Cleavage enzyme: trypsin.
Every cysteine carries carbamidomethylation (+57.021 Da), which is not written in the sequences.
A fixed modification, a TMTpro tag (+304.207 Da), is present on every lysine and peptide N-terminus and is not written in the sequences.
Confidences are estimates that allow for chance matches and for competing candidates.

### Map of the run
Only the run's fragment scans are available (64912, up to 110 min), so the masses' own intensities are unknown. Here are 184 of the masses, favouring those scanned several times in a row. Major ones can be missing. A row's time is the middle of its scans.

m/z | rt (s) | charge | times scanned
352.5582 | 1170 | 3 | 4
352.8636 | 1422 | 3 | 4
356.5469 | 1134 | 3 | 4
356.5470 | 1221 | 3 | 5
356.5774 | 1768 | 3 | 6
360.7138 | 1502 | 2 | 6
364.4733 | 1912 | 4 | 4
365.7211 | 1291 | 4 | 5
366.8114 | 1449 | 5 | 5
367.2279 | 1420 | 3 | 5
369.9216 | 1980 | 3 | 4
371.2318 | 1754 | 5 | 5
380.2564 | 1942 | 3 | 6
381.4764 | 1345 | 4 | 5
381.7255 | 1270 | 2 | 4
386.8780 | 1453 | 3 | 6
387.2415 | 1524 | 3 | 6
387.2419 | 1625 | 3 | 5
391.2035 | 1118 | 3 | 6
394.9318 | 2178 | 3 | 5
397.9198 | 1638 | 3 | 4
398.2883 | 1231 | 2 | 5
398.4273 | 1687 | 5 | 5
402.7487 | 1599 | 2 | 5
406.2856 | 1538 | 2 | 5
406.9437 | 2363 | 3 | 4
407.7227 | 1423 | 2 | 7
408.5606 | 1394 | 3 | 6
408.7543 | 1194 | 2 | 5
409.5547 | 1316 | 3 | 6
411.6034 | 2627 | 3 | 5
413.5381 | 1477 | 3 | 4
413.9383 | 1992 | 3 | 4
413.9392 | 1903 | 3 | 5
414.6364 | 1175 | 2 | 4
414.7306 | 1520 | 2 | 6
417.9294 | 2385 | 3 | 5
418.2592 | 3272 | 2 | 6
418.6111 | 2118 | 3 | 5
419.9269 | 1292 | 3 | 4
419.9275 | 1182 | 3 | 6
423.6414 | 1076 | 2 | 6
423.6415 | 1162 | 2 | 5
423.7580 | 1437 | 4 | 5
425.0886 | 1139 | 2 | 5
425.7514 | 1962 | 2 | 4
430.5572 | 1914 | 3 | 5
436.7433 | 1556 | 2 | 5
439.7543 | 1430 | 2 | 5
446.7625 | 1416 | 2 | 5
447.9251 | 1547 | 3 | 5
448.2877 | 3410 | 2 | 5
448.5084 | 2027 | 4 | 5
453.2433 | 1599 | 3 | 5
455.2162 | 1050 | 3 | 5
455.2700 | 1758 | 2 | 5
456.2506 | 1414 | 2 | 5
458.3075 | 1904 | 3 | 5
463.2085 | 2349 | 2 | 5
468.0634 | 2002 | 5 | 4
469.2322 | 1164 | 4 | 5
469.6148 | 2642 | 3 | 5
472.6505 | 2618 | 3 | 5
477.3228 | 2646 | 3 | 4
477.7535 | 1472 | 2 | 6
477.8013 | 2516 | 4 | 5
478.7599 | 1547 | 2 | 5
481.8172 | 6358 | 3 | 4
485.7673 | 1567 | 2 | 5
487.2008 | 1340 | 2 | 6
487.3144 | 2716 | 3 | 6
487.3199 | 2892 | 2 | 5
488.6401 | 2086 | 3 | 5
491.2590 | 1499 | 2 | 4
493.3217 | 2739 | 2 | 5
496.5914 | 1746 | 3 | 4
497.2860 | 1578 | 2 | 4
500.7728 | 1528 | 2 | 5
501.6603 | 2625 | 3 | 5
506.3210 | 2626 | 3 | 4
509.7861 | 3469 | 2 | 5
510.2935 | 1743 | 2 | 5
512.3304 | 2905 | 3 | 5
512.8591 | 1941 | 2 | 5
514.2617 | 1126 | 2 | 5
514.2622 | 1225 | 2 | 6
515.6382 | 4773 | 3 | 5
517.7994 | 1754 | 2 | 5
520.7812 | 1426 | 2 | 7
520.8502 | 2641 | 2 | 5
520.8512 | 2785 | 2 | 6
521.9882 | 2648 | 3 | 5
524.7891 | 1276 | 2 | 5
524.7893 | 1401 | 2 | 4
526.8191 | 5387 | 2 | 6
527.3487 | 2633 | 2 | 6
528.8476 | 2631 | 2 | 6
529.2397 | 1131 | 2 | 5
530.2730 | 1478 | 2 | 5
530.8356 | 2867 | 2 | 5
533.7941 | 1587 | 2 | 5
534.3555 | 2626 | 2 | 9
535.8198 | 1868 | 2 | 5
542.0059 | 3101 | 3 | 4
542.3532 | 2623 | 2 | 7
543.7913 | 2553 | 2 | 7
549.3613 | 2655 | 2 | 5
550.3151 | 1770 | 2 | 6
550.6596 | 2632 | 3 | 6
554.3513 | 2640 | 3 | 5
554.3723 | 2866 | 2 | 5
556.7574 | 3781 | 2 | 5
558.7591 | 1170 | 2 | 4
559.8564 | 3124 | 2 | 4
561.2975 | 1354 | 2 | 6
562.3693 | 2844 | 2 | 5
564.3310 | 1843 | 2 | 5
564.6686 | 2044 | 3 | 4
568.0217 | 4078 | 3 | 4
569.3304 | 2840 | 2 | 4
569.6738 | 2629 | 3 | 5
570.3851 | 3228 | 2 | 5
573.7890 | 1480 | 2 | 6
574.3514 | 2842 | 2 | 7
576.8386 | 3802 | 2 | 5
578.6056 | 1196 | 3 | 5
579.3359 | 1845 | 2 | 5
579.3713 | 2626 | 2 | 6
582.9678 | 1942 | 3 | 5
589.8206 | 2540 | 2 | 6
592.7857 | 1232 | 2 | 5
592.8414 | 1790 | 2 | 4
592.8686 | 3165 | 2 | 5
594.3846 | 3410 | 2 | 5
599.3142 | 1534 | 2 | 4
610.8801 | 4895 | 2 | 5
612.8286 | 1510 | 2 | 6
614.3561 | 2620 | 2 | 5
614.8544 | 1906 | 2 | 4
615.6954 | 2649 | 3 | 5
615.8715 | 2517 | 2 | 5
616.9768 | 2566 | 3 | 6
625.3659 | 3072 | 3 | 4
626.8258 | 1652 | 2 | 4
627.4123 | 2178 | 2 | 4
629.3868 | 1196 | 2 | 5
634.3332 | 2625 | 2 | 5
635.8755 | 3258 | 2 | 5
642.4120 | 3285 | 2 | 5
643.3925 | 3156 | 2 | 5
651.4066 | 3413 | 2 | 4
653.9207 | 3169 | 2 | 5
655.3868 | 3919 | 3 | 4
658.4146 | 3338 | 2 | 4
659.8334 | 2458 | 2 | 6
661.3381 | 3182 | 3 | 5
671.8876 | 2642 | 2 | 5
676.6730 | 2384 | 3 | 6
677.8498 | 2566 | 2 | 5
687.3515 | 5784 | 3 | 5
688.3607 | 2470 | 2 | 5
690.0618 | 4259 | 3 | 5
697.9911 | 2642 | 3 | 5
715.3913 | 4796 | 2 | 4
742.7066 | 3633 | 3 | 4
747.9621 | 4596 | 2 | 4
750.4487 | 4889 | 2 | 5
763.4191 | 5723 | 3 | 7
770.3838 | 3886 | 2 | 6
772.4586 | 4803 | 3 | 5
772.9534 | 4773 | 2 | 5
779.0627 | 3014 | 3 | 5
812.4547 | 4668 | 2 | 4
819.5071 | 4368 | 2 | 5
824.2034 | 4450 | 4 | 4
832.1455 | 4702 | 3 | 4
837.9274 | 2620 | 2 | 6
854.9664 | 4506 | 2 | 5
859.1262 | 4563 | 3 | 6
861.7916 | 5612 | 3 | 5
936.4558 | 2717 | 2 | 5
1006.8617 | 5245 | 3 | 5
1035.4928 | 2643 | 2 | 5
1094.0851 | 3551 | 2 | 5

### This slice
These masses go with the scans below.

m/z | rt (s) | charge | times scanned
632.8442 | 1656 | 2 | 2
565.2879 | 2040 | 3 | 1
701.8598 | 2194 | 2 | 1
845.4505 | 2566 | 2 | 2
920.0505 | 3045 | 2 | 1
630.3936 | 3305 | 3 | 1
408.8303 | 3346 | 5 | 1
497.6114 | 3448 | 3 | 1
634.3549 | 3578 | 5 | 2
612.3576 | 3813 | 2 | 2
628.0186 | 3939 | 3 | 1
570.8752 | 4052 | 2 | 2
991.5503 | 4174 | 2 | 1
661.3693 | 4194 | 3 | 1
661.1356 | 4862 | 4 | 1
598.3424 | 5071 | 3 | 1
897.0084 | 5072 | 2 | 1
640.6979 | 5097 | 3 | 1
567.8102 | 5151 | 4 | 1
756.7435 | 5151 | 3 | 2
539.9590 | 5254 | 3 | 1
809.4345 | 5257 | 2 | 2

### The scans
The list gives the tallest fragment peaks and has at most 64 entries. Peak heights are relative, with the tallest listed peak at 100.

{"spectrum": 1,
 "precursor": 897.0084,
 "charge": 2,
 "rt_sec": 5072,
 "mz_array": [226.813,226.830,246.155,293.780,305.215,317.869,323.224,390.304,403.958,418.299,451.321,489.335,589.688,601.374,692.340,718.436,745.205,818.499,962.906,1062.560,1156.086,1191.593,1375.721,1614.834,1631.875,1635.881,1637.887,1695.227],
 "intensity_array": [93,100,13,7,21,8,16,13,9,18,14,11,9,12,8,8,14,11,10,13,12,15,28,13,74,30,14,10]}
Call: LALESLGLGPYEAR
Confidence: confident
Matched peaks: 246.155 -> y2; 305.215 -> whole tag; 390.304 -> a1; 418.299 -> b1; 489.335 -> b2; 692.340 -> y6; 818.499 -> b5; 1062.560 -> y10; 1191.593 -> y11; 1375.721 -> y13

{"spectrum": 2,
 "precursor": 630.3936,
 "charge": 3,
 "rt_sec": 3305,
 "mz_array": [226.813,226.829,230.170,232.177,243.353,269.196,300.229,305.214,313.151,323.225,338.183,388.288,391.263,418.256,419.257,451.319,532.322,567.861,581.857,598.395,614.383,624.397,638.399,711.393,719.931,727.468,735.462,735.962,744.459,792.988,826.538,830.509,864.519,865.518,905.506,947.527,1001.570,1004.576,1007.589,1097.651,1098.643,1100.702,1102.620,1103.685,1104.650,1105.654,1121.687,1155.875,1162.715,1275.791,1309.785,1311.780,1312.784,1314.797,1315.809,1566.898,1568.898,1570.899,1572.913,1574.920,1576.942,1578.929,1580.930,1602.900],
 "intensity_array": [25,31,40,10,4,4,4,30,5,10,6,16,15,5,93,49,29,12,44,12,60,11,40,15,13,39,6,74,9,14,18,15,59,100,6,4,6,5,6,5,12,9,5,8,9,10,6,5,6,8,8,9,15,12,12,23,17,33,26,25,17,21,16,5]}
Call: NPDKVIYK
Confidence: confident
Matched peaks: 305.214 -> whole tag; 391.263 -> a1; 419.257 -> b1; 451.319 -> y1; 532.322 -> b4^2; 581.857 -> b5^2; 614.383 -> y2; 638.399 -> b6^2; 719.931 -> b7^2; 727.468 -> y3; 735.962 -> y7^2; 744.459 -> int. PDKV; 826.538 -> y4; 1162.715 -> b5; 1275.791 -> b6

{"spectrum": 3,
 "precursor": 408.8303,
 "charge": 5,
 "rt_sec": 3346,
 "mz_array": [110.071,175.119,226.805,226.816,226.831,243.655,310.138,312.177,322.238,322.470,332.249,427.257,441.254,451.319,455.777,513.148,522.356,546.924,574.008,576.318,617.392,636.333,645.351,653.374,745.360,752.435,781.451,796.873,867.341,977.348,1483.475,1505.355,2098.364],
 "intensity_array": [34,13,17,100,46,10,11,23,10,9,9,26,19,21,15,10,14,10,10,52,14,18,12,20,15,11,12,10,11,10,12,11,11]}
Call: RMFAAVGNHVVELHR
Confidence: fairly confident
Matched peaks: 110.071 -> H immonium; 175.119 -> y1; 312.177 -> y2; 441.254 -> b5^2; 576.318 -> b8^2; 636.333 -> b9-NH3^2; 653.374 -> y5; 752.435 -> y6

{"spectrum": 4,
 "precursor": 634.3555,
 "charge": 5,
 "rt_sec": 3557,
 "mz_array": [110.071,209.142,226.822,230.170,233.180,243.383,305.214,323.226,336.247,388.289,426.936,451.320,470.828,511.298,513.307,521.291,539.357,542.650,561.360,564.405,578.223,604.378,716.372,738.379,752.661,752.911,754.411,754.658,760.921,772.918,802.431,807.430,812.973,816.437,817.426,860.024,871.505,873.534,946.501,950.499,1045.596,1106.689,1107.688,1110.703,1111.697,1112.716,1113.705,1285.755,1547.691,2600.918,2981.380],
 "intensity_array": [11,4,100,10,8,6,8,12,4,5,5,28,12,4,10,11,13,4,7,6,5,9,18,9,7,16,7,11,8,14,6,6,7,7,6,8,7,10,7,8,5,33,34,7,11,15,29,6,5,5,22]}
Call: no reliable match

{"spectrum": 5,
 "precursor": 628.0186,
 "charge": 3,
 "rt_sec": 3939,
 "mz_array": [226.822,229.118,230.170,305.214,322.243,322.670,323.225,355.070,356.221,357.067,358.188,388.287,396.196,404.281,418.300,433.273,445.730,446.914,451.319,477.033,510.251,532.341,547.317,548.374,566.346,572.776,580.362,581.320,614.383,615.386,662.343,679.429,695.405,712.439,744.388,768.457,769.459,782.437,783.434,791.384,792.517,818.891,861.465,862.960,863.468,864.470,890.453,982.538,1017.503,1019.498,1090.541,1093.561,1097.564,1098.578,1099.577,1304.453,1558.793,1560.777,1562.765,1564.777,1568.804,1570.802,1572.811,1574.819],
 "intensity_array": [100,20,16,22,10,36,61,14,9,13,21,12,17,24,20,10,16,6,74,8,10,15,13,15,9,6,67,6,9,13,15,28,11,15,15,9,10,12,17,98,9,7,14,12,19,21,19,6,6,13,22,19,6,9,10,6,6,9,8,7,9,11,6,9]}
Call: GANN[Deamidated]EVEALVEK
Confidence: fairly confident
Matched peaks: 305.214 -> whole tag; 433.273 -> b2; 451.319 -> y1; 547.317 -> b3; 580.362 -> y2; 662.343 -> b4; 679.429 -> y3; 791.384 -> b5; 792.517 -> y4; 890.453 -> b6; 1019.498 -> b7; 1090.541 -> b8

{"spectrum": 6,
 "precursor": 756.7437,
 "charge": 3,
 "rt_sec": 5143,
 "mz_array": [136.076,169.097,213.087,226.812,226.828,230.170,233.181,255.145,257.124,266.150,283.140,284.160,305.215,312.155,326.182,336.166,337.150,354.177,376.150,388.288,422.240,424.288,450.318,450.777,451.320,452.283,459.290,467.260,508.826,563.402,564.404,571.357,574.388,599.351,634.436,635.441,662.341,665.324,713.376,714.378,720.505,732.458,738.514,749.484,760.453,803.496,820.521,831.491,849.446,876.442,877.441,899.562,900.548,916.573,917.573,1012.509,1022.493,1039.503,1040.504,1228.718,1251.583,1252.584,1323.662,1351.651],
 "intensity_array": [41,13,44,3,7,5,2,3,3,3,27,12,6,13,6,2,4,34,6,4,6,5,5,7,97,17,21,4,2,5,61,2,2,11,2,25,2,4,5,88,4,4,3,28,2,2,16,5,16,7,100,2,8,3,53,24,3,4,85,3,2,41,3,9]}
Call: FFDYYPDVPANAIK
Confidence: confident
Matched peaks: 136.076 -> Y immonium; 169.097 -> int. PA; 213.087 -> int. PD; 257.124 -> int. ANA; 283.140 -> int. PAN; 305.215 -> whole tag; 312.155 -> int. PDV; 354.177 -> int. PANA; 376.150 -> int. YPD; 424.288 -> a1; 450.777 -> y6-NH3^2; 451.320 -> y1; 452.283 -> b1; 459.290 -> y6^2; 467.260 -> int. PANAI; 508.826 -> y7^2; 564.404 -> y2; 571.357 -> a2; 599.351 -> b2; 635.441 -> y3; 714.378 -> b3; 732.458 -> y4-NH3; 749.484 -> y4; 803.496 -> y5-NH3; 820.521 -> y5; 849.446 -> a4; 877.441 -> b4; 900.548 -> y6-NH3; 917.573 -> y6; 1012.509 -> a5; 1022.493 -> b5-H2O; 1040.504 -> b5; 1228.718 -> y9; 1252.584 -> b7; 1323.662 -> a8; 1351.651 -> b8

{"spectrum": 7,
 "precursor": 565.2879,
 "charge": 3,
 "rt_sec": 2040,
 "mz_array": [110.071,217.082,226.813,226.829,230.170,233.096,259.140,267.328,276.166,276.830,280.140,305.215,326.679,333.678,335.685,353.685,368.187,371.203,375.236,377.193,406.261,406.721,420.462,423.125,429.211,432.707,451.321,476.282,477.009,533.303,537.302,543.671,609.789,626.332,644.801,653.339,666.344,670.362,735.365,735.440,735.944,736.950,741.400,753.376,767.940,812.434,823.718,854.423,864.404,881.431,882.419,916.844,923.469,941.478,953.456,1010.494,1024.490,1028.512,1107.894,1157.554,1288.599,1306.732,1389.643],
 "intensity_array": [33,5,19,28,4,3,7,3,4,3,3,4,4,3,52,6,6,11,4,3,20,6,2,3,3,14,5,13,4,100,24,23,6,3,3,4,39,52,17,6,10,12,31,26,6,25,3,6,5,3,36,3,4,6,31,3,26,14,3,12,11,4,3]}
Call: TMESEAAHGTVTR
Confidence: confident
Matched peaks: 110.071 -> H immonium; 217.082 -> int. ES; 259.140 -> y2-NH3; 276.166 -> y2; 280.140 -> int. AAH; 305.215 -> whole tag; 326.679 -> y6-H2O^2; 335.685 -> y6^2; 371.203 -> y7^2; 375.236 -> y3; 406.261 -> b1; 406.721 -> y8^2; 476.282 -> y4; 533.303 -> y5; 537.302 -> b2; 609.789 -> b9^2; 644.801 -> y12^2; 653.339 -> y6-NH3; 666.344 -> b3; 670.362 -> y6; 735.365 -> b4-H2O; 741.400 -> y7; 753.376 -> b4; 812.434 -> y8; 854.423 -> a5; 864.404 -> b5-H2O; 882.419 -> b5; 923.469 -> y9-H2O; 941.478 -> y9; 953.456 -> b6; 1010.494 -> y10-H2O; 1024.490 -> b7; 1028.512 -> y10; 1157.554 -> y11; 1288.599 -> y12

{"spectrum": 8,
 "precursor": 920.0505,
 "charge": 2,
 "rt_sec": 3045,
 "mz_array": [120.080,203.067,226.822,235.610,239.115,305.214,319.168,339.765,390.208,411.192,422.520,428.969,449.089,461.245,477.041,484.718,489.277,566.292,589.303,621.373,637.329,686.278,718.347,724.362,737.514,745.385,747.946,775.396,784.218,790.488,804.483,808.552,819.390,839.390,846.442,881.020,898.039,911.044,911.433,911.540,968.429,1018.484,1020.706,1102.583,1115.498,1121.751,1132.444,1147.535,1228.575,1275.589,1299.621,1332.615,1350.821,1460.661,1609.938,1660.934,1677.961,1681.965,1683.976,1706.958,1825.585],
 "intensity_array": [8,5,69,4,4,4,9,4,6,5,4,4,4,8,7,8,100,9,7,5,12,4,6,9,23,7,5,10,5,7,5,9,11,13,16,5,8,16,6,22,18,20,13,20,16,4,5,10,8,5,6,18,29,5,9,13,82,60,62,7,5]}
Call: KALVTGGDSGIGR
Confidence: confident
Matched peaks: 305.214 -> whole tag; 489.277 -> y5; 718.347 -> y8; 737.514 -> b1; 747.946 -> b10^2; 804.483 -> b11^2; 808.552 -> b2; 819.390 -> y9; 911.044 -> parent-H2O^2; 911.540 -> parent-NH3^2; 1020.706 -> b4; 1102.583 -> y12; 1121.751 -> b5; 1350.821 -> b8
Probable co-eluting peptide: GM[Oxidation]GASDEFIAQGQEGDASVQAGGTR/3 at m/z 920.43, with 390.208 -> y4; 461.245 -> y5; 566.292 -> b3; 589.303 -> y6; 637.329 -> b4; 724.362 -> b5; 839.390 -> b6; 846.442 -> y9; 968.429 -> b7; 1018.484 -> y11; 1115.498 -> b8; 1147.535 -> y12; 1228.575 -> b9; 1275.589 -> y13; 1299.621 -> b10; 1332.615 -> y14; 1460.661 -> y15

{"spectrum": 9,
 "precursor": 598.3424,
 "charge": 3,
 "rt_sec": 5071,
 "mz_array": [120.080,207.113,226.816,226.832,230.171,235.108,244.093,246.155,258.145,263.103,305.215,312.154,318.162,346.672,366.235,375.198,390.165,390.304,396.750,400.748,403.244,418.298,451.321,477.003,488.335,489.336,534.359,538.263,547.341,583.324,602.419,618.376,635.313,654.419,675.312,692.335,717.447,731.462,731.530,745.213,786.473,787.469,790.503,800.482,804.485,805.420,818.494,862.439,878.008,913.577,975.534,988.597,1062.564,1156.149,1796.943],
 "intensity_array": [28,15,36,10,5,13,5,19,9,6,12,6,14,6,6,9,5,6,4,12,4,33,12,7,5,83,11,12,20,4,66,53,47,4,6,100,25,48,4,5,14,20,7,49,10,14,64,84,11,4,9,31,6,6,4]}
The same neutral mass as scan 1, at another charge and at about the same time. Shared peaks include that scan's b1, b2, b5, y2, y6 and y10.
Call: LALESLGLGPYEAR
Confidence: confident
Matched peaks: 246.155 -> y2; 258.145 -> int. SLG; 305.215 -> whole tag; 318.162 -> y5^2; 346.672 -> y6^2; 375.198 -> y3; 390.165 -> int. PYE; 390.304 -> a1; 418.298 -> b1; 489.336 -> b2; 538.263 -> y4; 602.419 -> b3; 635.313 -> y5; 675.312 -> y6-NH3; 692.335 -> y6; 731.462 -> b4; 790.503 -> a5; 800.482 -> b5-H2O; 805.420 -> y7; 818.494 -> b5; 862.439 -> y8; 913.577 -> b6-H2O; 975.534 -> y9; 988.597 -> b7; 1062.564 -> y10

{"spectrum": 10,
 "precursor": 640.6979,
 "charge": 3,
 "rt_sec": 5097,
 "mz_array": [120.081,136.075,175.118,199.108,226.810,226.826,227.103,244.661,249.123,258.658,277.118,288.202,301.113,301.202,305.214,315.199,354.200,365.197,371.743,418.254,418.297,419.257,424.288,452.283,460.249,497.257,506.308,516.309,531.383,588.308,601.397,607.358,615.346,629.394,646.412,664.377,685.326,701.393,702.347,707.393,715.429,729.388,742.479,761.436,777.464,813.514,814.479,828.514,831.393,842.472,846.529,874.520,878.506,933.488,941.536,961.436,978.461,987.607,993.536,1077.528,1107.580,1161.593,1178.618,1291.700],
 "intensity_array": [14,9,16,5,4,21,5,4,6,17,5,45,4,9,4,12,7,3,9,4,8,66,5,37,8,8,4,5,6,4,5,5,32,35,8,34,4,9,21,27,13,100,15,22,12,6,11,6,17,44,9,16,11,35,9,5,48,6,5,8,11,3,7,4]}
Call: NPLLANDTIGTLAFR
Confidence: confident
Matched peaks: 120.081 -> F immonium; 175.118 -> y1; 301.113 -> int. AND; 305.214 -> whole tag; 419.257 -> b1; 506.308 -> y4; 516.309 -> b2; 601.397 -> a3; 607.358 -> y5; 629.394 -> b3; 664.377 -> y6; 742.479 -> b4; 777.464 -> y7; 813.514 -> b5; 878.506 -> y8; 993.536 -> y9; 1107.580 -> y10; 1161.593 -> y11-NH3; 1178.618 -> y11; 1291.700 -> y12
Probable co-eluting peptide: FYNLVFENQGDLR/3 at m/z 640.34, with 288.202 -> y2; 460.249 -> y4; 588.308 -> y5; 615.346 -> b2; 729.388 -> b3; 831.393 -> y7; 842.472 -> b4; 941.536 -> b5; 978.461 -> y8; 1077.528 -> y9

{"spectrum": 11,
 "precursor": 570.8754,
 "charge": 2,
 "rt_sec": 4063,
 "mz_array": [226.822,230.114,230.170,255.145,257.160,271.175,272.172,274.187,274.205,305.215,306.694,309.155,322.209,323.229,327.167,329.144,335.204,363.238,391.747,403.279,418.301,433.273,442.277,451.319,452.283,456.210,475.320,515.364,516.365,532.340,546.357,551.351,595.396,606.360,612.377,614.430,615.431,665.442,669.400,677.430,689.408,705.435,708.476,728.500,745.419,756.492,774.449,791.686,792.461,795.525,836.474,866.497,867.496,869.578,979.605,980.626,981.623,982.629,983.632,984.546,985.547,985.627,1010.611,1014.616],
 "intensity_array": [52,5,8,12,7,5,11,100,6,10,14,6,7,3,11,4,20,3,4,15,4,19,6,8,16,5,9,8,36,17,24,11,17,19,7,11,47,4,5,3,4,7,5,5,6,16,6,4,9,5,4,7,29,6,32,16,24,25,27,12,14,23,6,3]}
Call: QIPLIPR
Confidence: fairly confident
Matched peaks: 255.145 -> y2-NH3; 272.172 -> y2; 305.215 -> whole tag; 433.273 -> b1; 546.357 -> b2; 595.396 -> y5; 708.476 -> y6; 728.500 -> a4; 756.492 -> b4; 869.578 -> b5

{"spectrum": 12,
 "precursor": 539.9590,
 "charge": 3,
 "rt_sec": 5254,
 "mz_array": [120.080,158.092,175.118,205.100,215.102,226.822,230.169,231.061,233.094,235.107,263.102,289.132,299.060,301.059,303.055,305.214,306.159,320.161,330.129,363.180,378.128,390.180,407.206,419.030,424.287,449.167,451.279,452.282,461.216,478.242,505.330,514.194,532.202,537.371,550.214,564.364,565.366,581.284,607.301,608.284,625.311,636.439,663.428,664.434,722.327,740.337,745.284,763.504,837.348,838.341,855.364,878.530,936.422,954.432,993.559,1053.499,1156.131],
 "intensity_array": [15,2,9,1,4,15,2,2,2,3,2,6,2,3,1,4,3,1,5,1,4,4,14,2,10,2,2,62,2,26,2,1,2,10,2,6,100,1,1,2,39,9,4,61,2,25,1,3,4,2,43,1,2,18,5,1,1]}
Call: FLVVDDFATMR
Confidence: confident
Matched peaks: 120.080 -> F immonium; 158.092 -> y1-NH3; 175.118 -> y1; 205.100 -> int. TM-CO; 215.102 -> int. VD; 231.061 -> int. DD; 233.094 -> int. TM; 235.107 -> int. DF-CO; 263.102 -> int. DF; 289.132 -> y2-NH3; 305.214 -> whole tag; 306.159 -> y2; 320.161 -> int. FAT; 330.129 -> int. VDD; 378.128 -> int. DDF; 390.180 -> y3-NH3; 407.206 -> y3; 424.287 -> a1; 449.167 -> int. DDFA; 452.282 -> b1; 461.216 -> y4-NH3; 478.242 -> y4; 537.371 -> a2; 565.366 -> b2; 607.301 -> y5-H2O; 608.284 -> y5-NH3; 625.311 -> y5; 636.439 -> a3; 664.434 -> b3; 722.327 -> y6-H2O; 740.337 -> y6; 763.504 -> b4; 837.348 -> y7-H2O; 838.341 -> y7-NH3; 855.364 -> y7; 878.530 -> b5; 936.422 -> y8-H2O; 954.432 -> y8; 993.559 -> b6; 1053.499 -> y9

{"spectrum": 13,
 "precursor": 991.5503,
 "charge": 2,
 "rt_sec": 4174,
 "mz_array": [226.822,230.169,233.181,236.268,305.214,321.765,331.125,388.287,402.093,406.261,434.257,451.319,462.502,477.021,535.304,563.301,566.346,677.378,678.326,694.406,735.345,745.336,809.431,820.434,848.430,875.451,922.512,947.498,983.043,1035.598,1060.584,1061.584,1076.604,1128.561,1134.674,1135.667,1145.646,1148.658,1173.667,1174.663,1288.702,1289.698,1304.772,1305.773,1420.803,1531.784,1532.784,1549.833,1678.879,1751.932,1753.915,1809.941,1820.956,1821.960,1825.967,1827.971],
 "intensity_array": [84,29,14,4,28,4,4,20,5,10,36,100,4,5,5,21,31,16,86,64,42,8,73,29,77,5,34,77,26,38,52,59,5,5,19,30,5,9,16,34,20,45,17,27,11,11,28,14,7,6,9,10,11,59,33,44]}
Call: EEDGIVLIDQDK
Confidence: confident
Matched peaks: 305.214 -> whole tag; 406.261 -> a1; 434.257 -> b1; 451.319 -> y1; 535.304 -> a2; 563.301 -> b2; 566.346 -> y2; 677.378 -> y3-NH3; 678.326 -> b3; 694.406 -> y3; 735.345 -> b4; 809.431 -> y4; 820.434 -> a5; 848.430 -> b5; 922.512 -> y5; 947.498 -> b6; 983.043 -> parent-NH3^2; 1035.598 -> y6; 1060.584 -> b7; 1061.584 -> b7 isotope; 1134.674 -> y7; 1173.667 -> b8; 1288.702 -> b9; 1304.772 -> y9; 1531.784 -> b11

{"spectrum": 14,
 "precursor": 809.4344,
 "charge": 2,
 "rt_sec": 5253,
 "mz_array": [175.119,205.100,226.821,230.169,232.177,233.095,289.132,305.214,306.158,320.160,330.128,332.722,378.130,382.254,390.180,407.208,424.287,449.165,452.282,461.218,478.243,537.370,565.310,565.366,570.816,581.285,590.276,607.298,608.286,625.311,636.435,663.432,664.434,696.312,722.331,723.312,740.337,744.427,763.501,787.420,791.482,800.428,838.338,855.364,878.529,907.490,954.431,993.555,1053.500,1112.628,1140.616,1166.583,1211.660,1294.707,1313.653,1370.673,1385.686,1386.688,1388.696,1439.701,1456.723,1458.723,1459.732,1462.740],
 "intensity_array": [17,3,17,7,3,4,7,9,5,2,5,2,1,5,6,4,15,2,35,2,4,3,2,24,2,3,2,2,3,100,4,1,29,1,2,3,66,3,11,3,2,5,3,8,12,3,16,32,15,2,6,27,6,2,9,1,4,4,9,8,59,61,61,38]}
The same neutral mass as scan 12, at another charge and at about the same time. The peaks in common include scan 12's y2, y3, y4, y5, y6, y7, y8 and y9.
Call: FLVVDDFATMR
Confidence: confident
Matched peaks: 175.119 -> y1; 205.100 -> int. TM-CO; 233.095 -> int. TM; 289.132 -> y2-NH3; 305.214 -> whole tag; 306.158 -> y2; 320.160 -> int. FAT; 330.128 -> int. VDD; 378.130 -> int. DDF; 390.180 -> y3-NH3; 407.208 -> y3; 424.287 -> a1; 449.165 -> int. DDFA; 452.282 -> b1; 461.218 -> y4-NH3; 478.243 -> y4; 537.370 -> a2; 565.366 -> b2; 607.298 -> y5-H2O; 608.286 -> y5-NH3; 625.311 -> y5; 636.435 -> a3; 664.434 -> b3; 722.331 -> y6-H2O; 723.312 -> y6-NH3; 740.337 -> y6; 763.501 -> b4; 800.428 -> parent-H2O^2; 838.338 -> y7-NH3; 855.364 -> y7; 878.529 -> b5; 954.431 -> y8; 993.555 -> b6; 1053.500 -> y9; 1112.628 -> a7; 1140.616 -> b7; 1166.583 -> y10; 1211.660 -> b8; 1294.707 -> b9-H2O

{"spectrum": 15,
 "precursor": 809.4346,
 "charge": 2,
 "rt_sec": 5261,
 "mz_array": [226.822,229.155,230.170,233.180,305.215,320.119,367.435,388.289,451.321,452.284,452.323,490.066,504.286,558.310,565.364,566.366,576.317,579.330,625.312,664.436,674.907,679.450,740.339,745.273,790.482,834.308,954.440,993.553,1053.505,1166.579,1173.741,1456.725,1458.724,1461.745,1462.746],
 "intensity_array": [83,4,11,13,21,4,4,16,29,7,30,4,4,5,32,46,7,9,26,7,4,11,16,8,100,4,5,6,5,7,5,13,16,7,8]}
Same precursor as scan 14 and at about the same time. Shared peaks include scan 14's b2, b3, b6, y5, y6, y8, y9 and y10.
Call: FLVVDDFATMR
Confidence: confident
Matched peaks: 305.215 -> whole tag; 452.284 -> b1; 565.364 -> b2; 625.312 -> y5; 664.436 -> b3; 740.339 -> y6; 954.440 -> y8; 993.553 -> b6; 1053.505 -> y9; 1166.579 -> y10

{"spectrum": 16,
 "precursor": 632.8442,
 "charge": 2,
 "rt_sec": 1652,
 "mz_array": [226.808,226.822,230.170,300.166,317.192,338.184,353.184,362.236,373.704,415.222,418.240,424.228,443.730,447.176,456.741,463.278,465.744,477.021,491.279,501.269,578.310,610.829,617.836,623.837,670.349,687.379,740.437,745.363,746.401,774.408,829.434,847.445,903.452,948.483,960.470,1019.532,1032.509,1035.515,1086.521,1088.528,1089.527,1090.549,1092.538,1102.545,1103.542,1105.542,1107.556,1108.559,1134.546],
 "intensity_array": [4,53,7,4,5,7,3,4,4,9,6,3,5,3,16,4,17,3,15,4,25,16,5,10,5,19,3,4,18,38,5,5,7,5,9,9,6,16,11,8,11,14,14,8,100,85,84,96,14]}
Call: GESPATTAAR
Confidence: confident
Matched peaks: 300.166 -> y3-NH3; 317.192 -> y3; 362.236 -> b1; 418.240 -> y4; 463.278 -> a2; 491.279 -> b2; 578.310 -> b3; 623.837 -> parent-H2O^2; 670.349 -> y7-NH3; 687.379 -> y7; 746.401 -> b5; 774.408 -> y8; 829.434 -> b6-H2O; 847.445 -> b6; 903.452 -> y9; 948.483 -> b7; 1019.532 -> b8

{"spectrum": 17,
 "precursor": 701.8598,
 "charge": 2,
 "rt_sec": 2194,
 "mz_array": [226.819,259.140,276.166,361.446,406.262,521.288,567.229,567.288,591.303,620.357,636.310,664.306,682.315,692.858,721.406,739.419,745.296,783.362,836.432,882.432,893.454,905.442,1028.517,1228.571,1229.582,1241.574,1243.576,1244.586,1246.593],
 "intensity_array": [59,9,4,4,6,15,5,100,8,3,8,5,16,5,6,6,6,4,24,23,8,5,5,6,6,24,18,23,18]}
Call: TDVTN[Deamidated]GYATR
Confidence: confident
Matched peaks: 259.140 -> y2-NH3; 276.166 -> y2; 406.262 -> b1; 521.288 -> b2; 567.288 -> y5; 620.357 -> b3; 664.306 -> y6-H2O; 682.315 -> y6; 692.858 -> parent-H2O^2; 721.406 -> b4; 783.362 -> y7; 836.432 -> b5; 882.432 -> y8; 893.454 -> b6

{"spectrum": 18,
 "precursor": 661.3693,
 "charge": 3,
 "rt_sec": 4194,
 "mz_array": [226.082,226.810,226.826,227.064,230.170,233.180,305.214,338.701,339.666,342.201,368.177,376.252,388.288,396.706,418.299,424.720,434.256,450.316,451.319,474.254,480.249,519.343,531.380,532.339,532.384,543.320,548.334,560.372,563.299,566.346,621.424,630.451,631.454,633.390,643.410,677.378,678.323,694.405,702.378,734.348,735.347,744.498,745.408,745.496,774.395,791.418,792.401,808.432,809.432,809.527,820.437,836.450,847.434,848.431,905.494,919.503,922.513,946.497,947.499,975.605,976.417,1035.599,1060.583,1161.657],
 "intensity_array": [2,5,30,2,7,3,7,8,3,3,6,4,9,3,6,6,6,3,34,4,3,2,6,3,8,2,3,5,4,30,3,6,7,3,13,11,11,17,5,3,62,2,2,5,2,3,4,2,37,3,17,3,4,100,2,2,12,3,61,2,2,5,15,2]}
The same neutral mass as scan 13, at another charge and at about the same time. Recurring here: that scan's b6, b7, y1, y2, y3, y4, y5 and y6.
Call: EEDGIVLIDQDK
Confidence: confident
Matched peaks: 305.214 -> whole tag; 338.701 -> y3-H2O^2; 342.201 -> int. LID; 396.706 -> y4-NH3^2; 434.256 -> b1; 451.319 -> y1; 548.334 -> y2-H2O; 563.299 -> b2; 566.346 -> y2; 677.378 -> y3-NH3; 678.323 -> b3; 694.405 -> y3; 735.347 -> b4; 791.418 -> y4-H2O; 792.401 -> y4-NH3; 809.432 -> y4; 820.437 -> a5; 848.431 -> b5; 905.494 -> y5-NH3; 919.503 -> a6; 922.513 -> y5; 947.499 -> b6; 1035.599 -> y6; 1060.583 -> b7

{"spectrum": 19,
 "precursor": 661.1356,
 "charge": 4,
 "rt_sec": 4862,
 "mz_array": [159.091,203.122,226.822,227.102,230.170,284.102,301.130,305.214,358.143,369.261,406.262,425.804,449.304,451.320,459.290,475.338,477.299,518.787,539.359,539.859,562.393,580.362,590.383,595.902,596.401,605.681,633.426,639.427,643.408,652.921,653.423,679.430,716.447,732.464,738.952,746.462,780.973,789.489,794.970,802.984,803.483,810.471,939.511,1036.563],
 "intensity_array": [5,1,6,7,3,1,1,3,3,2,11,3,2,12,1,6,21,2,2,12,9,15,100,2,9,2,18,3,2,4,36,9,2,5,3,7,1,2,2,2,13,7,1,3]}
Call: KIVELNWNPEMVEK
Confidence: confident
Matched peaks: 159.091 -> W immonium; 227.102 -> int. PE; 301.130 -> int. NW; 305.214 -> whole tag; 358.143 -> int. PEM; 369.261 -> b1^2; 425.804 -> b2^2; 451.320 -> y1; 475.338 -> b3^2; 518.787 -> y6^2; 539.859 -> b4^2; 580.362 -> y2; 596.401 -> b5^2; 653.423 -> b6^2; 679.430 -> y3; 746.462 -> b7^2; 794.970 -> b8-NH3^2; 803.483 -> b8^2; 810.471 -> y4; 939.511 -> y5; 1036.563 -> y6

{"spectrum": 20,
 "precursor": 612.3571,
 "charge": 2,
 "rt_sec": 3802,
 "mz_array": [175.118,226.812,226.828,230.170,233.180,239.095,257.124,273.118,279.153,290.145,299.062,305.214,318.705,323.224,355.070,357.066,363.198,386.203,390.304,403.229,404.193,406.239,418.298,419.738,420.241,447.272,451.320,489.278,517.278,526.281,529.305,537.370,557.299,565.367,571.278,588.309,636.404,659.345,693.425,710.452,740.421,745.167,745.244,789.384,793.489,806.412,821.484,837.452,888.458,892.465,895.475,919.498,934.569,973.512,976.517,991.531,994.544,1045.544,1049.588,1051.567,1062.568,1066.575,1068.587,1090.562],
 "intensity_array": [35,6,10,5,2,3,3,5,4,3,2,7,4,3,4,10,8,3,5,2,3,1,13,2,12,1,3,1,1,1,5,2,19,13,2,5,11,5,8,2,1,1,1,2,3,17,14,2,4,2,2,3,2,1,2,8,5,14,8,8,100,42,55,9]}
Call: LFAGQIDR
Confidence: confident
Matched peaks: 175.118 -> y1; 257.124 -> int. AGQ; 273.118 -> y2-NH3; 290.145 -> y2; 305.214 -> whole tag; 386.203 -> y3-NH3; 390.304 -> a1; 403.229 -> y3; 404.193 -> int. FAGQ; 418.298 -> b1; 537.370 -> a2; 565.367 -> b2; 571.278 -> y5-NH3; 588.309 -> y5; 636.404 -> b3; 659.345 -> y6; 693.425 -> b4; 789.384 -> y7-NH3; 793.489 -> a5; 806.412 -> y7; 821.484 -> b5; 934.569 -> b6; 1049.588 -> b7

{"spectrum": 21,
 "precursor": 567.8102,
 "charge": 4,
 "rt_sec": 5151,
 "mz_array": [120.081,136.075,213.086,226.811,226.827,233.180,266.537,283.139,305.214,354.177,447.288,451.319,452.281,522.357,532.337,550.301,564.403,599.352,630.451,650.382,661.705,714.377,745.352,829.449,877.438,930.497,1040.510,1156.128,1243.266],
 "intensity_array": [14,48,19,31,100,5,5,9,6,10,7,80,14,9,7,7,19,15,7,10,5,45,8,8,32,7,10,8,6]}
Same neutral mass as scan 6, in a different charge state and at about the same time. Recurring here: that scan's b1, b2, b3, b4, b5, y1 and y2.
Call: FFDYYPDVPANAIK
Confidence: confident
Matched peaks: 120.081 -> F immonium; 136.075 -> Y immonium; 213.086 -> int. PD; 283.139 -> int. PAN; 305.214 -> whole tag; 354.177 -> int. PANA; 451.319 -> y1; 452.281 -> b1; 564.403 -> y2; 599.352 -> b2; 714.377 -> b3; 877.438 -> b4; 1040.510 -> b5

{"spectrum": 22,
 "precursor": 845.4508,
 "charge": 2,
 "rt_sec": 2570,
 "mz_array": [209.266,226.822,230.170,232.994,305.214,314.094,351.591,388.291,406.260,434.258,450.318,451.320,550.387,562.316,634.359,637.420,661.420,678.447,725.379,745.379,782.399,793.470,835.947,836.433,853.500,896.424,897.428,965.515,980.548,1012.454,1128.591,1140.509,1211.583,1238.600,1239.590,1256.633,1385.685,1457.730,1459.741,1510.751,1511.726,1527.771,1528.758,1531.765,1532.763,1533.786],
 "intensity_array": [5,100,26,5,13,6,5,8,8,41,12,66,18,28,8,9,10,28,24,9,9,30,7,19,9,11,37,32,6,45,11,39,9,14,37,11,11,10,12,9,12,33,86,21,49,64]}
Call: EQYGDDQVK
Confidence: confident
Matched peaks: 305.214 -> whole tag; 406.260 -> a1; 434.258 -> b1; 451.320 -> y1; 550.387 -> y2; 562.316 -> b2; 661.420 -> y3-NH3; 678.447 -> y3; 725.379 -> b3; 782.399 -> b4; 793.470 -> y4; 897.428 -> b5; 965.515 -> y6; 1012.454 -> b6; 1128.591 -> y7; 1140.509 -> b7; 1211.583 -> a8; 1239.590 -> b8; 1256.633 -> y8

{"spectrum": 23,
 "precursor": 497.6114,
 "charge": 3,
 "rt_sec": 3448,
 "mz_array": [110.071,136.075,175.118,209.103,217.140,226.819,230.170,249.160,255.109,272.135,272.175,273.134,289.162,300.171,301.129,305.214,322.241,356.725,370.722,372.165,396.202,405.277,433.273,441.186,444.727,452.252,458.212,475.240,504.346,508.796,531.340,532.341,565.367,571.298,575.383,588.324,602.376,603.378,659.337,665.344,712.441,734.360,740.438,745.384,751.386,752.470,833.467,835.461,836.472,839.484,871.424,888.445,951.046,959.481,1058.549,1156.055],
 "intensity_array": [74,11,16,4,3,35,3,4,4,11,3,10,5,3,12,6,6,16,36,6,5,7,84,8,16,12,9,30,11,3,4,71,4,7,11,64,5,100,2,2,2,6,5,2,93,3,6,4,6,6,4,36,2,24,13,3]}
Call: QVAHYLWNR
Confidence: confident
Matched peaks: 110.071 -> H immonium; 136.075 -> Y immonium; 175.118 -> y1; 209.103 -> int. AH; 272.135 -> y2-NH3; 272.175 -> int. LW-CO; 273.134 -> int. HY-CO; 289.162 -> y2; 300.171 -> int. LW; 301.129 -> int. HY; 305.214 -> whole tag; 370.722 -> b4^2; 372.165 -> int. AHY; 405.277 -> a1; 433.273 -> b1; 444.727 -> y6^2; 452.252 -> b5^2; 458.212 -> y3-NH3; 475.240 -> y3; 504.346 -> a2; 508.796 -> b6^2; 532.341 -> b2; 571.298 -> y4-NH3; 575.383 -> a3; 588.324 -> y4; 603.378 -> b3; 712.441 -> a4; 734.360 -> y5-NH3; 740.438 -> b4; 751.386 -> y5; 871.424 -> y6-NH3; 888.445 -> y6; 959.481 -> y7; 1058.549 -> y8

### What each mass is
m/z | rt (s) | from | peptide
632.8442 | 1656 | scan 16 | GESPATTAAR
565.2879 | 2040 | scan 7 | TMESEAAHGTVTR
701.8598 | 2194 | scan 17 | TDVTN[Deamidated]GYATR
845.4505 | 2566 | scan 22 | EQYGDDQVK
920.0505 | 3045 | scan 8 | KALVTGGDSGIGR
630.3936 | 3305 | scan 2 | NPDKVIYK
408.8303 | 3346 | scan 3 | RMFAAVGNHVVELHR
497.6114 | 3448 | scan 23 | QVAHYLWNR
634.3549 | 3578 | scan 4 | unknown
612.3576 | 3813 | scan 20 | LFAGQIDR
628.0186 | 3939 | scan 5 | GANN[Deamidated]EVEALVEK
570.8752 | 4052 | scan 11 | QIPLIPR
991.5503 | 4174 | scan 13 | EEDGIVLIDQDK
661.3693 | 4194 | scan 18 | EEDGIVLIDQDK
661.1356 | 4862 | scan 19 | KIVELNWNPEMVEK
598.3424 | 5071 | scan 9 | LALESLGLGPYEAR
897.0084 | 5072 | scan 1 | LALESLGLGPYEAR
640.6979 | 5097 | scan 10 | NPLLANDTIGTLAFR
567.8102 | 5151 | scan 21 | FFDYYPDVPANAIK
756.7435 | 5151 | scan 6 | FFDYYPDVPANAIK
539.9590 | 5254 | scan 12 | FLVVDDFATMR
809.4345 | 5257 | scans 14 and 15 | FLVVDDFATMR